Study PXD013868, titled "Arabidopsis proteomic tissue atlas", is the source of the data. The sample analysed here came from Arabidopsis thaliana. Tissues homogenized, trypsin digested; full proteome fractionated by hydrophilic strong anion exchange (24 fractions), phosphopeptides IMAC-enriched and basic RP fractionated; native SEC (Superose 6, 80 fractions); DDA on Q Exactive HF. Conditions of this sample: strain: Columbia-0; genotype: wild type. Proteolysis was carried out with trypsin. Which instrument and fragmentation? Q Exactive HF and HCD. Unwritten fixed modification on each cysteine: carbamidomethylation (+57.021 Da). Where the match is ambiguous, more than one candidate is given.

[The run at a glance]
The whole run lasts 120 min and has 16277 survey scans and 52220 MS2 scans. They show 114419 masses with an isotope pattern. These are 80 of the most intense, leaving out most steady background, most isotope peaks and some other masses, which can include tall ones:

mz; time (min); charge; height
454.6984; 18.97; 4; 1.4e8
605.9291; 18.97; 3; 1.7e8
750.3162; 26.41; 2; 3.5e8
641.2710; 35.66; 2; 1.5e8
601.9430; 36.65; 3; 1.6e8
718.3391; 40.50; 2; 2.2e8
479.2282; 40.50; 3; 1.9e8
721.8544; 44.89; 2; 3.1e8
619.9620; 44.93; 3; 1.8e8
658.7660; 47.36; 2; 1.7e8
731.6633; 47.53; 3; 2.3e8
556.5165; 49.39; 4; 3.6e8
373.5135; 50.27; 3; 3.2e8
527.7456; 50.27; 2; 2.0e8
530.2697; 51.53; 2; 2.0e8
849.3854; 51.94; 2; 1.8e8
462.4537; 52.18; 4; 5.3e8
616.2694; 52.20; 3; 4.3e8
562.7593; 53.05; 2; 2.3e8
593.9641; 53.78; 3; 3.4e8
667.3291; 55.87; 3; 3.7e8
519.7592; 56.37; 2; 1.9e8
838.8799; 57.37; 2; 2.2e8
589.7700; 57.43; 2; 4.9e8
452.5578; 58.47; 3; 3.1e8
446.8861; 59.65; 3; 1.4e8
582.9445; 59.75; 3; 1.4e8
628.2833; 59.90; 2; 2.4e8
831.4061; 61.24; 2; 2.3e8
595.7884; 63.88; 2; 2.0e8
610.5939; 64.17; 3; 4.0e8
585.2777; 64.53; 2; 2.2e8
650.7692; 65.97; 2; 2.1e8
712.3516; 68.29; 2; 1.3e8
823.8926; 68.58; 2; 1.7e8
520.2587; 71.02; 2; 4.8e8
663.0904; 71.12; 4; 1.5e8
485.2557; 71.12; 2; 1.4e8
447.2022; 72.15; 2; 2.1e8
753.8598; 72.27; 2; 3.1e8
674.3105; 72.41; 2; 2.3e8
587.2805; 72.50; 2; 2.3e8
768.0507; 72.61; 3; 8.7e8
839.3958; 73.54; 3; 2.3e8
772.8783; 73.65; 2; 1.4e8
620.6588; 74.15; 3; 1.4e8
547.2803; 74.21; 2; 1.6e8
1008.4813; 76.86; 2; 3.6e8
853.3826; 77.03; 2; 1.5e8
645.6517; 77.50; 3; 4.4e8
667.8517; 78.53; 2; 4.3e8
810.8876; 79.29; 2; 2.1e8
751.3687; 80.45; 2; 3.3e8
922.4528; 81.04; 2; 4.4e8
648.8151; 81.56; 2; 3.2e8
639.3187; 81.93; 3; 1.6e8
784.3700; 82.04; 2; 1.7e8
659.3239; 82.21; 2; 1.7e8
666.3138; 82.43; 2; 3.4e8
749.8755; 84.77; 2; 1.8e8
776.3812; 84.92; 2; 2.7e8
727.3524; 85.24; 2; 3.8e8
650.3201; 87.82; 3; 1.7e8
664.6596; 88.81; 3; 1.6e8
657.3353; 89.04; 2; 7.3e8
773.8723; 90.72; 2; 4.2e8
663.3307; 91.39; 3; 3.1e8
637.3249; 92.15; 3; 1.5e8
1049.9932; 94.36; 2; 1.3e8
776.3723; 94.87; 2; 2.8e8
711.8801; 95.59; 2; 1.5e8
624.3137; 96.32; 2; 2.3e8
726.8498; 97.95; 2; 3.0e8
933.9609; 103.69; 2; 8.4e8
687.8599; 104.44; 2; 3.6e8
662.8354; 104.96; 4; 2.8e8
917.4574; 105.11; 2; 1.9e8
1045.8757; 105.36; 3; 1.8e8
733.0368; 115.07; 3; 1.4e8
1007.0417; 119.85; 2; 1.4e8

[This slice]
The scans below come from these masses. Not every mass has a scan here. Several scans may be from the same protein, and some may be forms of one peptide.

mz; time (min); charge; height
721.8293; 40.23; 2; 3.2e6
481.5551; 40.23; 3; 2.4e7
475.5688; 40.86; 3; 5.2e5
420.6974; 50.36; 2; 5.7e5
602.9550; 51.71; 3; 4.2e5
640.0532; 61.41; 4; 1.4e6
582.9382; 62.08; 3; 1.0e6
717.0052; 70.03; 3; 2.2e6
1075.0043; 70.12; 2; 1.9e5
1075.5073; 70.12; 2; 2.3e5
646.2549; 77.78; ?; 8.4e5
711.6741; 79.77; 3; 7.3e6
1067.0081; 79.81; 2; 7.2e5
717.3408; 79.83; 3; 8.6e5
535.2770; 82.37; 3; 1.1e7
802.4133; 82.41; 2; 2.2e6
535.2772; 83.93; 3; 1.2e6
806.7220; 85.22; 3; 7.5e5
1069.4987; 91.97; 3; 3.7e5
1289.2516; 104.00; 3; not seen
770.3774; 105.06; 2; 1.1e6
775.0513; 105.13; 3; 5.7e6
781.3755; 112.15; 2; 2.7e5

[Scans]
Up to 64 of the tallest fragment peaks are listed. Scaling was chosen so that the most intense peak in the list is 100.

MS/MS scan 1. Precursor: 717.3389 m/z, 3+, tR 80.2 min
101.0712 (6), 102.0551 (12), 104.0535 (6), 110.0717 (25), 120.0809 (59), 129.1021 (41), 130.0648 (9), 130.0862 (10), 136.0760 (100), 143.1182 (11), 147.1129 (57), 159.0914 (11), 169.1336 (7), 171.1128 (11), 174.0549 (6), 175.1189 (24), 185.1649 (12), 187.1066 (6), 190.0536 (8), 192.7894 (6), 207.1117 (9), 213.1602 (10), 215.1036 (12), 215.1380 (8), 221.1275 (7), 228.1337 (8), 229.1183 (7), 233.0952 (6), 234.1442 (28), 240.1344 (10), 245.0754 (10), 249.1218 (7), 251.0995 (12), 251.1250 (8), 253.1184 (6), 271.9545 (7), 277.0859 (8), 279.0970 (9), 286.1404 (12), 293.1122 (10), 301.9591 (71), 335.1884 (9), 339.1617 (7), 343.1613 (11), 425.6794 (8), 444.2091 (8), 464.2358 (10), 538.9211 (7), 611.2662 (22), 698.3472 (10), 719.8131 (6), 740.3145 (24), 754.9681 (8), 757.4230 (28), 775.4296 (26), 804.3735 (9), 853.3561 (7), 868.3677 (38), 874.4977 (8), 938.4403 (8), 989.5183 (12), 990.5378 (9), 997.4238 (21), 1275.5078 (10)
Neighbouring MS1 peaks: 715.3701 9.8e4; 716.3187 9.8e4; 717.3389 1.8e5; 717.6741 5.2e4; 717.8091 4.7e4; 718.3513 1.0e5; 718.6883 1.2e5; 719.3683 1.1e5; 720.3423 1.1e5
Plausible peptides:
1) EKLSFVAVDYEQEM[+15.9949]ETSK as its M+1 isotope (confident, 99%)
From: Actin-8 (ACT8, Q96293) (or a close relative)
Assignments: imm(Q) (101.0712); a1 (102.0551); imm(M) (104.0535); imm(F) (120.0809); y1-H2O (129.1021); y1-NH3 (130.0862); imm(Y) (136.0760); internal VA-CO (143.1182); y1 (147.1129); y3-H2O^2 (159.0914); internal VA (171.1128); internal VD-CO (187.1066); internal VD (215.1036); y2 (234.1442); b2-H2O (240.1344); internal DY-CO (251.0995); internal EM[+15.9949] (277.0859); internal DY (279.0970); internal AVD (286.1404); internal YE (293.1122); y3 (335.1884); y7-H2O^2 (425.6794); y4 (464.2358); y5 (611.2662); y6 (740.3145); b7-H2O (757.4230); b7 (775.4296); y7-CH4SO (804.3735); y7 (868.3677); b8 (874.4977); b9 (989.5183); y8 (997.4238); y10 (1275.5078)

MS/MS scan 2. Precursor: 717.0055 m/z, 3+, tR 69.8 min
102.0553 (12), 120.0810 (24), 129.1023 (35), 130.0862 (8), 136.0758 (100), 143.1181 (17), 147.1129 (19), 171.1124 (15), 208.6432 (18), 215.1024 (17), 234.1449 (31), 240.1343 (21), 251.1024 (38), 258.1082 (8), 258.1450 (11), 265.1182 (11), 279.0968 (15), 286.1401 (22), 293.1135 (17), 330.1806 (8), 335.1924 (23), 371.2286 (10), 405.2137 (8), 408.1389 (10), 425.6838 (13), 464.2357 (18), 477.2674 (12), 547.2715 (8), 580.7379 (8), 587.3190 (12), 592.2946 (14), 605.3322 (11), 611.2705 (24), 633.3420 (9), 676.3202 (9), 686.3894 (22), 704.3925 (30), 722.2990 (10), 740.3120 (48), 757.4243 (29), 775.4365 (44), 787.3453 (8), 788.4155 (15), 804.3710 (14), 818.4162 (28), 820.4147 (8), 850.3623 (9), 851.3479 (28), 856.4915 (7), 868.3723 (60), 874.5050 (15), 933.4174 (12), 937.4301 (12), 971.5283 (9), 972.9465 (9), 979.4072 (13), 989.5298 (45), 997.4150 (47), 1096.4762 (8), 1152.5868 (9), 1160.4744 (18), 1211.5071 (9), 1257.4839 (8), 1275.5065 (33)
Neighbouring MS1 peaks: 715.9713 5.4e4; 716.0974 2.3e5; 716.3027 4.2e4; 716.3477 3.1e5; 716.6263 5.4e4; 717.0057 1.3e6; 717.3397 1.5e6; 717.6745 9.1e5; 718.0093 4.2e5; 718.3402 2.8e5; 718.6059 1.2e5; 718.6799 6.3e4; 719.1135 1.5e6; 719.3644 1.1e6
Plausible peptides:
1) EKLSFVAVDYEQEM[+15.9949]ETSK (confident, 99%)
From: Actin-8 (ACT8, Q96293) (or a close relative)
Assignments: a1 (102.0553); imm(F) (120.0810); y1-H2O (129.1023); y1-NH3 (130.0862); imm(Y) (136.0758); y1 (147.1129); internal VD (215.1024); y2 (234.1449); b2-H2O (240.1343); internal DY-CO (251.1024); internal EQ (258.1082); b2 (258.1450); internal YE-CO (265.1182); internal DY (279.0968); internal AVD (286.1401); internal YE (293.1135); y3 (335.1924); b3 (371.2286); internal SFVA (405.2137); internal DYE (408.1389); y7-H2O^2 (425.6838); y4 (464.2357); y5-CH4SO (547.2715); y9^2 (580.7379); b5-H2O (587.3190); b5 (605.3322); y5 (611.2705); b6-H2O (686.3894); b6 (704.3925); y6-H2O (722.2990); y6 (740.3120); b7-H2O (757.4243); b7 (775.4365); y7-CH4SO (804.3710); y7-H2O (850.3623); y7-NH3 (851.3479); b8-H2O (856.4915); y7 (868.3723); b8 (874.5050); y8-CH4SO (933.4174); y16-H2O^2 (937.4301); b9-H2O (971.5283); y8-H2O (979.4072); b9 (989.5298); y8 (997.4150); y9-CH4SO (1096.4762); b10 (1152.5868); y9 (1160.4744); y10-CH4SO (1211.5071); y10-H2O (1257.4839); y10 (1275.5065)
Probable co-eluting peptide: GIHPEVANVASADEFEYKDPVDGSVSK [z=4] - b2 (171.1124); y5 (477.2674); y6 (592.2946); y8 (788.4155); b8 (818.4162)

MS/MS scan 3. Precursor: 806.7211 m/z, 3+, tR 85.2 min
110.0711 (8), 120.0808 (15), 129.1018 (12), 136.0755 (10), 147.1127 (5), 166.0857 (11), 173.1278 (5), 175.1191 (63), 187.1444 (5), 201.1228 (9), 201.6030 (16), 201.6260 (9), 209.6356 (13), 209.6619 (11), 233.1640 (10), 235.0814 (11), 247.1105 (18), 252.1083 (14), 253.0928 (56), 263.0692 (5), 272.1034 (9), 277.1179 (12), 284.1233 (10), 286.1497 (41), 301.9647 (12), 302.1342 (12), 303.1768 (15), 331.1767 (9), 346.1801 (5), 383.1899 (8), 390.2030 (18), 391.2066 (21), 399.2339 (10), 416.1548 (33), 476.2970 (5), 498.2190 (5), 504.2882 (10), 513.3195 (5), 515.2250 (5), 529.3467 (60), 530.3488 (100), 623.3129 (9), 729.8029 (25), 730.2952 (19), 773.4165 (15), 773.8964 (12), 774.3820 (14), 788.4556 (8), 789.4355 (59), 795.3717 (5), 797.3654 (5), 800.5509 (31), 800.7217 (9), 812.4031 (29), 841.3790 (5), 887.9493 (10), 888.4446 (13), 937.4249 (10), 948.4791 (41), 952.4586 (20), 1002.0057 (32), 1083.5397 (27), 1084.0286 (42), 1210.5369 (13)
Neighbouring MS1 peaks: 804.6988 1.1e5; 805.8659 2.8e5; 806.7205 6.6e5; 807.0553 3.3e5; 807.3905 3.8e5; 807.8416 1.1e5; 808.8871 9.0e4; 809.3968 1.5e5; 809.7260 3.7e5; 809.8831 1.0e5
Plausible peptides:
1) N[+0.9840]HYVEGGDAGNRENFINELIR (likely, 80%)
2) anything else (unlikely, 20%)
From: Large ribosomal subunit protein uL30y (RPL7B, P60040), if the peptide is right
Assignments: imm(H) (110.0711); imm(F) (120.0808); imm(Y) (136.0755); y1 (175.1191); b2-H2O (235.0814); b2 (253.0928); b3 (416.1548); b4 (515.2250); y13^2 (773.4165); parent-H2O^3 (800.7217); y16^2 (887.9493); y16^2 isotope (888.4446); y17^2 (952.4586); y18^2 (1002.0057); y19^2 (1083.5397)

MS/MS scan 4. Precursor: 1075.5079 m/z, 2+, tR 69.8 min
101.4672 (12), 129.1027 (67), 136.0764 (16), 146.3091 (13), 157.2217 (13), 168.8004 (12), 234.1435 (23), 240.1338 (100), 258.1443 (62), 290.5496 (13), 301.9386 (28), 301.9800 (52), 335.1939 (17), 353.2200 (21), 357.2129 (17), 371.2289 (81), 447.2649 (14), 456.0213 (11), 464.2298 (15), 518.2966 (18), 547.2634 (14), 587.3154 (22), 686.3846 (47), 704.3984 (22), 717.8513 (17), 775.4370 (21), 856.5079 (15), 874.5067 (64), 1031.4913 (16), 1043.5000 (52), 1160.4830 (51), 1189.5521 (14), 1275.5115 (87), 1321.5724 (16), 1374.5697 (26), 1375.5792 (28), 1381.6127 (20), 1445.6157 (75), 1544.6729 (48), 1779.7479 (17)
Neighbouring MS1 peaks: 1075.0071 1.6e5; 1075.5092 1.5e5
Plausible peptides:
1) EKLSFVAVDYEQEM[+15.9949]ETSK as its M+1 isotope (confident, 99%)
From: Actin-8 (ACT8, Q96293) (or a close relative)
Assignments: y1-H2O (129.1027); imm(Y) (136.0764); y2 (234.1435); b2-H2O (240.1338); b2 (258.1443); y3 (335.1939); b3-H2O (353.2200); b3 (371.2289); y4 (464.2298); b5-H2O (587.3154); b6-H2O (686.3846); b6 (704.3984); b7 (775.4370); b8-H2O (856.5079); b8 (874.5067); y9 (1160.4830); y10 (1275.5115); y11 (1374.5697); y11 isotope (1375.5792); y12-CH4SO (1381.6127); y12 (1445.6157); y13 (1544.6729)

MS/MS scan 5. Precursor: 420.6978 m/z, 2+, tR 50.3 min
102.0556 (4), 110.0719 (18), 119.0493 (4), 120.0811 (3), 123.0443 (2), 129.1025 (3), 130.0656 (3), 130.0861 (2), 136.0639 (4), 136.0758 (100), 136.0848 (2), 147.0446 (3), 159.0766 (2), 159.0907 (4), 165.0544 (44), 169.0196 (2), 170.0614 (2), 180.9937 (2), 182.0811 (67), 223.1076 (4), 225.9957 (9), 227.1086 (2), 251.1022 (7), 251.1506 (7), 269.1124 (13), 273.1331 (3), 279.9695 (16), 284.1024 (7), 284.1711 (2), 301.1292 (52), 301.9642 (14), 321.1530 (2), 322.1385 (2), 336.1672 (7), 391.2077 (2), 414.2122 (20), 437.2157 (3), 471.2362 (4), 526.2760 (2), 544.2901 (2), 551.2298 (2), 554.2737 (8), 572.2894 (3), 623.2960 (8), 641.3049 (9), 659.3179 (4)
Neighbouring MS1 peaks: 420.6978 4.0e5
Plausible peptides:
1) YHLGTSY (probable, 95%)
From: 2-oxoglutarate dehydrogenase, mitochondrial (AT9943_LOCUS23167, A0A7G2FPY4)
Assignments: imm(H) (110.0719); imm(Y) (136.0758); internal GT (159.0766); y1 (182.0811); y2-H2O (251.1022); internal HL (251.1506); y2 (269.1124); a2 (273.1331); b2 (301.1292); b6-H2O^2 (321.1530); b3 (414.2122); b4 (471.2362); a5 (544.2901); b5-H2O (554.2737); b5 (572.2894); b6-H2O (641.3049); b6 (659.3179)

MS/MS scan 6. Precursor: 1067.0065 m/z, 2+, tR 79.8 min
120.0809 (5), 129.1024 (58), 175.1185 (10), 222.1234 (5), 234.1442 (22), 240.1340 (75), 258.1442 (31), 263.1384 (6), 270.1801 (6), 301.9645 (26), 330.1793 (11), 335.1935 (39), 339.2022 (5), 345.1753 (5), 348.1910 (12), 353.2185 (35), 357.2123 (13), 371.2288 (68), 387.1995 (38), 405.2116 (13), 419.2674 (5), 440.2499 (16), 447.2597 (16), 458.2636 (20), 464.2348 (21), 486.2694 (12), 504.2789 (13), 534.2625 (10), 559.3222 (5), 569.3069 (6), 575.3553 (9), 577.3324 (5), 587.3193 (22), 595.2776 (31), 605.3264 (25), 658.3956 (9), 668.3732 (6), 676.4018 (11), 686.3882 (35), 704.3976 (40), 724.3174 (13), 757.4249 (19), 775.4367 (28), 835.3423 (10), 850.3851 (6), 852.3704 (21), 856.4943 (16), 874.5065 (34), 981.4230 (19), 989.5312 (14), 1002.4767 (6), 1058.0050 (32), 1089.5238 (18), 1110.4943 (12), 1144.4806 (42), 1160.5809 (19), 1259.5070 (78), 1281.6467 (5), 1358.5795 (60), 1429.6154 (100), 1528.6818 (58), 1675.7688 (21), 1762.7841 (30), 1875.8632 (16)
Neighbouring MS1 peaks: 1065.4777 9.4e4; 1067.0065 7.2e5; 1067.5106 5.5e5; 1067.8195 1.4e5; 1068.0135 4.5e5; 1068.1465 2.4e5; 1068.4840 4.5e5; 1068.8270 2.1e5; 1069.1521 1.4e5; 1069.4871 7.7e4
Relative to scan 2, this peptide measures about 16.00 Da lighter. Shared peaks include scan 2's b5, b6, b7, b8, b9, y2, y3 and y4. Moved by the same mass: scan 2's y5 to 595.2776, y6 to 724.3174, y7 to 852.3704, y8 to 981.4230, y9 to 1144.4806.
Plausible peptides:
1) EKLSFVAVDYEQEMETSK (confident, 99%)
From: Actin-8 (ACT8, Q96293) (or a close relative)
Assignments: imm(F) (120.0809); y1-H2O (129.1024); y2 (234.1442); b2-H2O (240.1340); b2 (258.1442); internal VAV (270.1801); internal LSF-H2O (330.1793); y3 (335.1935); internal LSF (348.1910); b3-H2O (353.2185); b3 (371.2288); internal SFVA (405.2116); b4-H2O (440.2499); internal LSFV (447.2597); b4 (458.2636); y4 (464.2348); b9-H2O^2 (486.2694); a5 (577.3324); b5-H2O (587.3193); y5 (595.2776); b5 (605.3264); a6 (676.4018); b6-H2O (686.3882); b6 (704.3976); y6 (724.3174); b7-H2O (757.4249); b7 (775.4367); y7-NH3 (835.3423); y7 (852.3704); b8-H2O (856.4943); b8 (874.5065); y8 (981.4230); b9 (989.5312); y17^2 (1002.4767); parent-H2O^2 (1058.0050); y9 (1144.4806); y10 (1259.5070); b11 (1281.6467); y11 (1358.5795); y12 (1429.6154); y13 (1528.6818); y14 (1675.7688); y15 (1762.7841); y16 (1875.8632)

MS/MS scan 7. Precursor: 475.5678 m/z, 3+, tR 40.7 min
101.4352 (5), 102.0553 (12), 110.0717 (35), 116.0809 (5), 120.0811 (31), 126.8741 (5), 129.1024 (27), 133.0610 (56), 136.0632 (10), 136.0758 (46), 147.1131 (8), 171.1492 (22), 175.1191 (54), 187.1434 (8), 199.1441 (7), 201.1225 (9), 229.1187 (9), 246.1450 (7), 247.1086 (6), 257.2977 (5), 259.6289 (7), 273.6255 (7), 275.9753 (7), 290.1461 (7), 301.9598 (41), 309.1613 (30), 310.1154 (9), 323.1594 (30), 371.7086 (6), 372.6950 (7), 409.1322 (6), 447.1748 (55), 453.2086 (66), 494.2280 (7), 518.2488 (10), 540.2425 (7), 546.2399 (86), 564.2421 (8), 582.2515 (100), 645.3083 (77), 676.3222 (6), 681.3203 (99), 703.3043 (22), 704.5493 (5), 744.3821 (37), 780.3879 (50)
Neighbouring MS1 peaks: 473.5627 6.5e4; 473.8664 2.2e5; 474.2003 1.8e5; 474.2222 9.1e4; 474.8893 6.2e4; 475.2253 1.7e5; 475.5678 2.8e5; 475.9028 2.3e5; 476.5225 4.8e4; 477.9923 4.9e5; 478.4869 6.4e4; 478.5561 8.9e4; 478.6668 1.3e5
Plausible peptides:
1) DGHHVVVVEYDR (confident, 99%)
From: Threonylcarbamoyladenosine tRNA methylthiotransferase (AT9943_LOCUS5275, A0A7G2E6R5)
Assignments: imm(E) (102.0553); imm(H) (110.0717); imm(Y) (136.0758); internal VV-CO (171.1492); y1 (175.1191); internal VV (199.1441); internal VE-CO (201.1225); internal VE (229.1187); b5^2 (273.6255); y2 (290.1461); b3 (310.1154); b6^2 (323.1594); b7^2 (372.6950); b4 (447.1748); y3 (453.2086); a5 (518.2488); b5 (546.2399); y4-H2O (564.2421); y4 (582.2515); b6 (645.3083); y5 (681.3203); b7 (744.3821); y6 (780.3879)

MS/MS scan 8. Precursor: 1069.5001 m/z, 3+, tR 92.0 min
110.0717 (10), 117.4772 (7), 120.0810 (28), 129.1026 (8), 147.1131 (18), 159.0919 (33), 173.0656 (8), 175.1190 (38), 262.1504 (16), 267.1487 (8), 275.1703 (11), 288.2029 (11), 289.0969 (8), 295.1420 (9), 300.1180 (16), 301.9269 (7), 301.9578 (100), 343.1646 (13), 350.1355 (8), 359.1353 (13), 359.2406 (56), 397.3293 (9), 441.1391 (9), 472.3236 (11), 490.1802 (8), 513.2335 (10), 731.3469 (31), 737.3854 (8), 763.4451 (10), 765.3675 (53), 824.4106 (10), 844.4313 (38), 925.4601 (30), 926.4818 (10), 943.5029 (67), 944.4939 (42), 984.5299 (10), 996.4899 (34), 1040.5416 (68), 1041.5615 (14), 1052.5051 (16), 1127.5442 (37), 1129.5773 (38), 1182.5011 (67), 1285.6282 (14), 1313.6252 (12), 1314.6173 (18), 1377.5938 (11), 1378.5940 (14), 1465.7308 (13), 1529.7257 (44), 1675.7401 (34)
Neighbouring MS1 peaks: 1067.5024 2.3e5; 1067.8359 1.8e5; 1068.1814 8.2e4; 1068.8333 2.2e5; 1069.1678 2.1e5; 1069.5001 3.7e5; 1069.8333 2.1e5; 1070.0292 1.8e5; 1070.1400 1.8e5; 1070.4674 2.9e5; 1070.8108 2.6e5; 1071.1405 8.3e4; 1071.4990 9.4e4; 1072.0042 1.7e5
Plausible peptides:
1) RYPNAEIVWCQEEPM[+15.9949]NMGGYQYIALR as its M+2 isotope (likely, 75%)
2) RYPNAEIVWCQEEPMNM[+15.9949]GGYQYIALR as its M+2 isotope (unlikely, 15%)
From: 2-oxoglutarate dehydrogenase, mitochondrial (AT9943_LOCUS23167, A0A7G2FPY4)
Assignments for the leading candidate: imm(W) (159.0919); y1 (175.1190); y2 (288.2029); internal CQ (289.0969); internal PM[+15.9949]N (359.1353); y3 (359.2406); y4 (472.3236); internal PM[+15.9949]NM (490.1802); b6 (731.3469); y6 (763.4451); y13^2 (765.3675); b7 (844.4313); b8 (943.5029); b9 (1129.5773); y11 (1285.6282); y13-CH4SO (1465.7308); y13 (1529.7257); b13 (1675.7401)

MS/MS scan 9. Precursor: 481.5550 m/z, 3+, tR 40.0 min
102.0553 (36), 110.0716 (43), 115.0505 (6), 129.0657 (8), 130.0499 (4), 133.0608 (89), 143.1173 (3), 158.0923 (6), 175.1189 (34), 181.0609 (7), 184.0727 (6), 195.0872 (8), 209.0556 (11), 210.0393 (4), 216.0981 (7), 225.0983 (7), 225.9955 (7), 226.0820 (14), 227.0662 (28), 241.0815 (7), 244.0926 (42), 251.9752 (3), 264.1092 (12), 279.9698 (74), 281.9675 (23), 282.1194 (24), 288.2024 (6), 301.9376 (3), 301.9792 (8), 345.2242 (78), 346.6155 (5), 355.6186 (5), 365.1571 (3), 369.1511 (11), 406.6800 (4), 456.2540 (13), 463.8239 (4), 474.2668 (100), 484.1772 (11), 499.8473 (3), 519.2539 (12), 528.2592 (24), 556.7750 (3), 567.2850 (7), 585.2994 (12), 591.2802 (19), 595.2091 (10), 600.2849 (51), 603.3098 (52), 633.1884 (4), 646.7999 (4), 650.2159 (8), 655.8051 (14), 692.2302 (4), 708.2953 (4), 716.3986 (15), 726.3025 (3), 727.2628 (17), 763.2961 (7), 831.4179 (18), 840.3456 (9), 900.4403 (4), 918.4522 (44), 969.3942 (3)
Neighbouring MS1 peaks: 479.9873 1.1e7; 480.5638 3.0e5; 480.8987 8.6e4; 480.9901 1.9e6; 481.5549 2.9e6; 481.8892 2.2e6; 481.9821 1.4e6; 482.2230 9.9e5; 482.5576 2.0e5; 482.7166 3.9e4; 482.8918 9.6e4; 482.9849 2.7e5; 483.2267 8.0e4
Plausible peptides:
1) DQSGHSDLEEGIR (confident, 99%)
From: 2-oxoglutarate dehydrogenase, mitochondrial (AT9943_LOCUS23167, A0A7G2FPY4)
Assignments: imm(E) (102.0553); imm(H) (110.0716); y1-NH3 (158.0923); y1 (175.1189); internal GH (195.0872); a2 (216.0981); internal HS (225.0983); b2-H2O (226.0820); b2-NH3 (227.0662); b2 (244.0926); internal SGH-H2O (264.1092); internal SGH (282.1194); y2 (288.2024); y3 (345.2242); b7-NH3^2 (355.6186); internal SGHS (369.1511); y4-H2O (456.2540); y4 (474.2668); y9-H2O^2 (519.2539); y9^2 (528.2592); y10^2 (556.7750); y5-H2O (585.2994); y11-H2O^2 (591.2802); b6-NH3 (595.2091); y11^2 (600.2849); y5 (603.3098); y12-NH3^2 (655.8051); y6 (716.3986); b7 (727.2628); y7 (831.4179); b8 (840.3456); y8-H2O (900.4403); y8 (918.4522); b9 (969.3942)

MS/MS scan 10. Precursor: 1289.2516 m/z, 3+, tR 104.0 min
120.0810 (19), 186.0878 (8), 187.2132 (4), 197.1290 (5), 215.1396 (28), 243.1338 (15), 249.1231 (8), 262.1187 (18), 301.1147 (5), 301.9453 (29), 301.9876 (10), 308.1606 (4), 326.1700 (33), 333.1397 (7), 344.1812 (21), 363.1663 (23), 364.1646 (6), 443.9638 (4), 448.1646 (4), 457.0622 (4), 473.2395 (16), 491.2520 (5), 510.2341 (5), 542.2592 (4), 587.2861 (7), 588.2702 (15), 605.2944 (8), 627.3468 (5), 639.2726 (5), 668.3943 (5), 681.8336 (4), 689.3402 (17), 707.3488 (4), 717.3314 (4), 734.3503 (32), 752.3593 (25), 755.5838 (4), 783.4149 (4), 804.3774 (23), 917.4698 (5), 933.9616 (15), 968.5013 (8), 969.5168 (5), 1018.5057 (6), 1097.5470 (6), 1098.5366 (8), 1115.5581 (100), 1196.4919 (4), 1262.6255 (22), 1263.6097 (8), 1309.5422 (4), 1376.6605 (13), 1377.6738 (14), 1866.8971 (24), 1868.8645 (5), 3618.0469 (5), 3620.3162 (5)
Plausible peptides: not identified

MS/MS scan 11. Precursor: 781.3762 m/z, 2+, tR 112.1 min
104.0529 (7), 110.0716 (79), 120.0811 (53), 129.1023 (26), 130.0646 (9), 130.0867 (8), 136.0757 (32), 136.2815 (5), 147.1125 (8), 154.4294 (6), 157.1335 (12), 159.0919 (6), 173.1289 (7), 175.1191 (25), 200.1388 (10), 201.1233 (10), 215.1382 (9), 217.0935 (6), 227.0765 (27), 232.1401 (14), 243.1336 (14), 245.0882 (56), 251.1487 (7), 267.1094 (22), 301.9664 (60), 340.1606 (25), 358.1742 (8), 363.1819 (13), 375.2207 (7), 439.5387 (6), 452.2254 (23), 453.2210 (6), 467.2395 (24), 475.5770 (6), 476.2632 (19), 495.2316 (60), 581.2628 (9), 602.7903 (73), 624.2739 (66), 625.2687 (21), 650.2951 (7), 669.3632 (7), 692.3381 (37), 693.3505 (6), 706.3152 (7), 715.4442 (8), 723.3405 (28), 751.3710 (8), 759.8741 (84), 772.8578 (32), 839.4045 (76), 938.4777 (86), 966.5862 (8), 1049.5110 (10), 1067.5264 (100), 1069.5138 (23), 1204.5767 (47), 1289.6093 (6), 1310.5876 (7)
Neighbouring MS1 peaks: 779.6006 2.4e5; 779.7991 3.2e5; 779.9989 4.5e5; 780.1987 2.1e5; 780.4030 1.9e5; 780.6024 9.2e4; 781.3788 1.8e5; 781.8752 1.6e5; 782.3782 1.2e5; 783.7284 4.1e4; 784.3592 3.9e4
Plausible peptides:
1) [+43.0058]-GGSLHEVFSELMGR (probable, 90%)
From: Pyruvate dehydrogenase E1 component subunit alpha-1, mitochondrial (E1 ALPHA, P52901)
Assignments: imm(M) (104.0529); imm(H) (110.0716); imm(F) (120.0811); internal SL-CO (173.1289); y1 (175.1191); internal SL (201.1233); internal EL-CO (215.1382); a3 (217.0935); b3-H2O (227.0765); y2 (232.1401); internal EL (243.1336); b3 (245.0882); internal LH (251.1487); internal HE (267.1094); b4-H2O (340.1606); b4 (358.1742); y3 (363.1819); a5 (467.2395); y4 (476.2632); b5 (495.2316); y10^2 (602.7903); b6 (624.2739); y6 (692.3381); b7 (723.3405); parent-NH3^2 (772.8578); y7 (839.4045); y8 (938.4777); y9-H2O (1049.5110); y9 (1067.5264); y10 (1204.5767)

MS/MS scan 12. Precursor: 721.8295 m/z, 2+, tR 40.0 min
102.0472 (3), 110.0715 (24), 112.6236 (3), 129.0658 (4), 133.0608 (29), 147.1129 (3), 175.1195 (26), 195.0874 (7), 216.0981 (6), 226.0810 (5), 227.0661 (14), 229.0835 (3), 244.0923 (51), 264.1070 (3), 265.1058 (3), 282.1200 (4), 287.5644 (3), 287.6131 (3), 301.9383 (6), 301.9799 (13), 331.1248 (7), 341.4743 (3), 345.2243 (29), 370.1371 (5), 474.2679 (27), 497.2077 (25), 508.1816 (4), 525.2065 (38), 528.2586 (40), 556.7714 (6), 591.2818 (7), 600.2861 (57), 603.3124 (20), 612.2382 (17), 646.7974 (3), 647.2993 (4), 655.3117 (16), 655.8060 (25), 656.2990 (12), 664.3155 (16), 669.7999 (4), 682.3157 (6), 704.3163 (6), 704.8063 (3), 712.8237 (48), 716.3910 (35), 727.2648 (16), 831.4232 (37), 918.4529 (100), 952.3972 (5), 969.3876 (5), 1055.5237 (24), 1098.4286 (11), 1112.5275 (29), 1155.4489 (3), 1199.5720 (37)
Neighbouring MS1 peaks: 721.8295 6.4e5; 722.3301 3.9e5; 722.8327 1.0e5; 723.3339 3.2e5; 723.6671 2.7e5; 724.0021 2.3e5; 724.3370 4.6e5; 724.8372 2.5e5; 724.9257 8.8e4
Same neutral mass as scan 9, at another charge and at about the same time. The peaks in common include scan 9's y4, y5, y6, y7, y8, y9^2, y10^2 and y11^2.
Plausible peptides:
1) DQSGHSDLEEGIR (confident, 99%)
From: 2-oxoglutarate dehydrogenase, mitochondrial (AT9943_LOCUS23167, A0A7G2FPY4)
Assignments: imm(H) (110.0715); y1 (175.1195); internal GH (195.0874); a2 (216.0981); b2-H2O (226.0810); b2-NH3 (227.0661); b2 (244.0923); internal SGH-H2O (264.1070); internal SGH (282.1200); b3 (331.1248); y3 (345.2243); b4-H2O (370.1371); y4 (474.2679); a5 (497.2077); b5-NH3 (508.1816); b5 (525.2065); y9^2 (528.2586); y10^2 (556.7714); y11-H2O^2 (591.2818); y11^2 (600.2861); y5 (603.3124); b6 (612.2382); y12-H2O^2 (655.3117); y12-NH3^2 (655.8060); y12^2 (664.3155); parent-H2O^2 (712.8237); y6 (716.3910); b7 (727.2648); y7 (831.4232); y8 (918.4529); b9 (969.3876); y9 (1055.5237); b10 (1098.4286); y10 (1112.5275); b11 (1155.4489); y11 (1199.5720)

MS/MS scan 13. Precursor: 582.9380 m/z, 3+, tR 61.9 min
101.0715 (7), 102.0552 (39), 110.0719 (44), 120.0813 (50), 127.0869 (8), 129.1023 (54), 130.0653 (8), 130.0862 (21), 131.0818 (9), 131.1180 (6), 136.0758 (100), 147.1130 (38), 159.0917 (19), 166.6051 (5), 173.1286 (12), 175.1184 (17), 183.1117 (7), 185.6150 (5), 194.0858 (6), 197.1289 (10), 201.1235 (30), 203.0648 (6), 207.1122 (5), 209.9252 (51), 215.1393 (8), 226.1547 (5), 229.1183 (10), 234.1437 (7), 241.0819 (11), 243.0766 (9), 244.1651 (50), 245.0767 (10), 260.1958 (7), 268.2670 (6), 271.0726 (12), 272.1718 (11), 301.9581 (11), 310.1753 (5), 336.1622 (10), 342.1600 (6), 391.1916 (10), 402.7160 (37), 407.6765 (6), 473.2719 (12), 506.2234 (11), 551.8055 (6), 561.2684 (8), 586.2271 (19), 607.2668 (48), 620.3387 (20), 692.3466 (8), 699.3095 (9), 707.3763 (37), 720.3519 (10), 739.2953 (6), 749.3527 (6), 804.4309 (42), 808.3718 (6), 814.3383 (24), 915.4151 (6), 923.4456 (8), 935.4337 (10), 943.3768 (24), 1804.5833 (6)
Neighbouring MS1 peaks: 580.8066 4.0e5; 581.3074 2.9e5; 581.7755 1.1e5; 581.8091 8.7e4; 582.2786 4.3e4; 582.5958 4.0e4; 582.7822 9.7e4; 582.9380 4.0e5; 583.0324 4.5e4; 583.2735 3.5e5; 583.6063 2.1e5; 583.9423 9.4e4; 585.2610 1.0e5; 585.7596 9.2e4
Plausible peptides:
1) FGHN[+0.9840]EIDEPSFTQPK (probable, 95%)
From: 2-oxoglutarate dehydrogenase, mitochondrial (AT9943_LOCUS23167, A0A7G2FPY4)
Assignments: imm(Q) (101.0715); imm(E) (102.0552); imm(H) (110.0719); imm(F) (120.0813); y1-H2O (129.1023); y1-NH3 (130.0862); y1 (147.1130); y2-H2O (226.1547); y2 (244.1651); b3 (342.1600); y7^2 (402.7160); b7^2 (407.6765); y4 (473.2719); internal PSFTQ (561.2684); b5 (586.2271); y5 (620.3387); b6 (699.3095); y6 (707.3763); y7 (804.4309); b7 (814.3383); b8 (943.3768)

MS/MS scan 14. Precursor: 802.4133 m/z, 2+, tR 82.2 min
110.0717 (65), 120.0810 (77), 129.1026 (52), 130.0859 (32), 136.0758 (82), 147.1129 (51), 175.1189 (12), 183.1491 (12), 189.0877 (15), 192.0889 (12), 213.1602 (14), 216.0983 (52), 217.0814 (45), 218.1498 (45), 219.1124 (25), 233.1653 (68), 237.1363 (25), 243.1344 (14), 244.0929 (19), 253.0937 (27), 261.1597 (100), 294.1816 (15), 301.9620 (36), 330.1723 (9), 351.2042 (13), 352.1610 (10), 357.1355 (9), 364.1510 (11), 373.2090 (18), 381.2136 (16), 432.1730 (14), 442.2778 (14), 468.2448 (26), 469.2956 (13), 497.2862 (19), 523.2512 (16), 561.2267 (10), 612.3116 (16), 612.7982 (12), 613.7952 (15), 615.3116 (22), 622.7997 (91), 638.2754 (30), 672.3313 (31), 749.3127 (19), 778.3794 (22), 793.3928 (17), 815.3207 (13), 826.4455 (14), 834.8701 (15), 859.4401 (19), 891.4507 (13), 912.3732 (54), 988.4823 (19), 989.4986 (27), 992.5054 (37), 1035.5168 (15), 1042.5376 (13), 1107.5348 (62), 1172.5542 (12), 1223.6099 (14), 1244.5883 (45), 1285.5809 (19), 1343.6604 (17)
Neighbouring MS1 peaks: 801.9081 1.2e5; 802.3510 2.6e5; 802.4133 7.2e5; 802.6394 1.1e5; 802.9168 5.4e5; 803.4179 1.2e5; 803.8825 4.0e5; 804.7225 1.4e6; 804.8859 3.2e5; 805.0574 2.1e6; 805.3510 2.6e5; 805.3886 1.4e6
Plausible peptides:
1) FLVHDTLYFSYAK (confident, 99%)
From: Early nodulin-like protein 2 (ENODL2, Q9T076)
Assignments: imm(H) (110.0717); imm(F) (120.0810); y1-H2O (129.1026); y1-NH3 (130.0859); imm(Y) (136.0758); y1 (147.1129); internal DT-CO (189.0877); internal LV (213.1602); internal DT (217.0814); y2 (218.1498); a2 (233.1653); internal VH (237.1363); internal HD (253.0937); b2 (261.1597); internal VHD (352.1610); y3 (381.2136); y4 (468.2448); b4 (497.2862); b5 (612.3116); y10-H2O^2 (613.7952); y5 (615.3116); y10^2 (622.7997); y11^2 (672.3313); y6 (778.3794); b7 (826.4455); y7 (891.4507); b8 (989.4986); y8 (992.5054); y9 (1107.5348); b10 (1223.6099); y10 (1244.5883); y11 (1343.6604)

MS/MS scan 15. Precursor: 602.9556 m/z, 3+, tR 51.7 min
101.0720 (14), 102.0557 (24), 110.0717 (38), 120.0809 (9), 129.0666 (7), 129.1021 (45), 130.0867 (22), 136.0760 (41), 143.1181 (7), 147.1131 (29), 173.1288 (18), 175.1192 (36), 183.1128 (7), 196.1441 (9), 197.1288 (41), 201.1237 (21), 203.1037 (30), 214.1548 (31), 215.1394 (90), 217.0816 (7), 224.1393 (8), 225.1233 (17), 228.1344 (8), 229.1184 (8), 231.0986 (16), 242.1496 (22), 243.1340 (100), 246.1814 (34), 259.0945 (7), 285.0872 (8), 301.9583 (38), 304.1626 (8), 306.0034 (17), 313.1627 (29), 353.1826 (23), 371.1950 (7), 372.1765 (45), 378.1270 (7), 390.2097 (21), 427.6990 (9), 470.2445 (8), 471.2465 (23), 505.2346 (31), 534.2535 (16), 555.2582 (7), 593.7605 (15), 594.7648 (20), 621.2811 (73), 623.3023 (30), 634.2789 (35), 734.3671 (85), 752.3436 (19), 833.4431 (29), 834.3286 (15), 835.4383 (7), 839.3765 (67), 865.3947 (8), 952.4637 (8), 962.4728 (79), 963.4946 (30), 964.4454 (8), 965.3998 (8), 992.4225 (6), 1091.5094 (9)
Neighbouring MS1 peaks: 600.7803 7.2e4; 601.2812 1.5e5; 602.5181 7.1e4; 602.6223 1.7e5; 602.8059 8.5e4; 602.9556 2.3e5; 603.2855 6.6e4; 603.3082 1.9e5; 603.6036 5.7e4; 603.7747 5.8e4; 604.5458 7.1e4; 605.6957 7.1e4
Plausible peptides:
1) HKQCVSNLSEFDDVK as its M+1 isotope (probable, 90%)
From: 2-oxoglutarate dehydrogenase, mitochondrial (AT9943_LOCUS23167, A0A7G2FPY4)
Assignments: imm(Q) (101.0720); imm(E) (102.0557); imm(H) (110.0717); imm(F) (120.0809); y1-H2O (129.1021); y1-NH3 (130.0867); y1 (147.1131); y2 (246.1814); b7^2 (427.6990); y5 (623.3023); y6 (752.3436); y7 (839.3765); y8 (952.4637)

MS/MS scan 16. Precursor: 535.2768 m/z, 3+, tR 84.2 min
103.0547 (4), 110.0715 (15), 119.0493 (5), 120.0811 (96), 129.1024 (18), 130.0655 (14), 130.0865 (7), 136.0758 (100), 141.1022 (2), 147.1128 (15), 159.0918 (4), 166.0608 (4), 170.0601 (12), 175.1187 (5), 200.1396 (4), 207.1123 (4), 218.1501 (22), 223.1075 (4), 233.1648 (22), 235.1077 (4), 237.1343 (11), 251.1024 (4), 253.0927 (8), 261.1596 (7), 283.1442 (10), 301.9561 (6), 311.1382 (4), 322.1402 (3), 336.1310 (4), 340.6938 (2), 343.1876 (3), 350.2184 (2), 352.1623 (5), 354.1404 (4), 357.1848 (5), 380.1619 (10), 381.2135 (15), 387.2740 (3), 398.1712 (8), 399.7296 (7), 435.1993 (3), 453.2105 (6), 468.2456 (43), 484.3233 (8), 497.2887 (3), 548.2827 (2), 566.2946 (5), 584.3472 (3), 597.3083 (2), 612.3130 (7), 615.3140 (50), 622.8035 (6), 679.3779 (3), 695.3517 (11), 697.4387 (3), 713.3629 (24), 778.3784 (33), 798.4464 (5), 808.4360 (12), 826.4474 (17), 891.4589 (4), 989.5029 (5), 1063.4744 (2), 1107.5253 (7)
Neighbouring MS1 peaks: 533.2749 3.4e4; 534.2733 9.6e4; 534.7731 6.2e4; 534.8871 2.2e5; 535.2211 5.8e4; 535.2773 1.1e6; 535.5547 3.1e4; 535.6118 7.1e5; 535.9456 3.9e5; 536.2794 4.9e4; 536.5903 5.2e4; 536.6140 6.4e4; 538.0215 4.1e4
Same neutral mass as scan 14, at another charge, but 2 min later. Recurring here: that scan's y1, y2, y3, y4, y5, y6, y7 and y10^2.
Plausible peptides:
1) FLVHDTLYFSYAK (confident, 99%)
From: Early nodulin-like protein 2 (ENODL2, Q9T076)
Assignments: imm(H) (110.0715); imm(F) (120.0811); y1-H2O (129.1024); y1-NH3 (130.0865); imm(Y) (136.0758); y1 (147.1128); y2-H2O (200.1396); internal FS-CO (207.1123); y2 (218.1501); internal SY-CO (223.1075); a2 (233.1648); internal FS (235.1077); internal VH (237.1343); internal SY (251.1024); internal HD (253.0927); b2 (261.1596); internal YF-CO (283.1442); internal YF (311.1382); internal SYA (322.1402); internal HDT-H2O (336.1310); internal LVH (350.2184); internal VHD (352.1623); internal HDT (354.1404); b6^2 (357.1848); internal YFS-H2O (380.1619); y3 (381.2135); internal YFS (398.1712); internal VHDT (453.2105); y4 (468.2456); b4 (497.2887); y5-H2O (597.3083); b5 (612.3130); y5 (615.3140); y10^2 (622.8035); b6-H2O (695.3517); b6 (713.3629); y6 (778.3784); a7 (798.4464); b7-H2O (808.4360); b7 (826.4474); y7 (891.4589); b8 (989.5029)

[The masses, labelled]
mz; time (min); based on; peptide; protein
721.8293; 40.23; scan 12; DQSGHSDLEEGIR; 2-oxoglutarate dehydrogenase, mitochondrial (A0A7G2FPY4)
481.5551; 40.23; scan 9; DQSGHSDLEEGIR; 2-oxoglutarate dehydrogenase, mitochondrial (A0A7G2FPY4)
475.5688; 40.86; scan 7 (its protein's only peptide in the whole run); DGHHVVVVEYDR; Threonylcarbamoyladenosine tRNA methylthiotransferase (A0A7G2E6R5) (rests on one peptide)
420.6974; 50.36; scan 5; YHLGTSY; 2-oxoglutarate dehydrogenase, mitochondrial (A0A7G2FPY4)
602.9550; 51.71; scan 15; HKQCVSNLSEFDDVK as its M+1 isotope; 2-oxoglutarate dehydrogenase, mitochondrial (A0A7G2FPY4)
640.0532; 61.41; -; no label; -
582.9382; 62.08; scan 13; FGHN[+0.9840]EIDEPSFTQPK; 2-oxoglutarate dehydrogenase, mitochondrial (A0A7G2FPY4)
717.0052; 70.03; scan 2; EKLSFVAVDYEQEM[+15.9949]ETSK; ACT8 (or a close relative)
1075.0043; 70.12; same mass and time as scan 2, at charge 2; EKLSFVAVDYEQEM[+15.9949]ETSK; ACT8 (or a close relative)
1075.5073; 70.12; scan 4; EKLSFVAVDYEQEM[+15.9949]ETSK as its M+1 isotope; ACT8 (or a close relative)
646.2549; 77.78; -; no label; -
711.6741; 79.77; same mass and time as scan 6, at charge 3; EKLSFVAVDYEQEMETSK; ACT8 (or a close relative)
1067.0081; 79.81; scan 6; EKLSFVAVDYEQEMETSK; ACT8 (or a close relative)
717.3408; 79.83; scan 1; EKLSFVAVDYEQEM[+15.9949]ETSK as its M+1 isotope; ACT8 (or a close relative)
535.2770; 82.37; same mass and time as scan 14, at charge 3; FLVHDTLYFSYAK; ENODL2
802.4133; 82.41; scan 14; FLVHDTLYFSYAK; ENODL2
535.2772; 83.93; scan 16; FLVHDTLYFSYAK; ENODL2
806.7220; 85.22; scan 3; N[+0.9840]HYVEGGDAGNRENFINELIR (uncertain); RPL7B, if the peptide is right
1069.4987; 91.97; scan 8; RYPNAEIVWCQEEPM[+15.9949]NMGGYQYIALR as its M+2 isotope (site uncertain); 2-oxoglutarate dehydrogenase, mitochondrial (A0A7G2FPY4)
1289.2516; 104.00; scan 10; no label; -
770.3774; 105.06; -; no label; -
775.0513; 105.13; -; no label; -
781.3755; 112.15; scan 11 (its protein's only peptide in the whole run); [+43.0058]-GGSLHEVFSELMGR; E1 ALPHA (rests on one peptide)

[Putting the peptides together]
- Scans 5, 8, 9, 12, 13 and 15: 5 peptides of 2-oxoglutarate dehydrogenase, mitochondrial (AT9943_LOCUS23167, A0A7G2FPY4). These scans cover residues 342-348, 503-517, 852-866, 884-896 and 943-968 of its 1497 residues.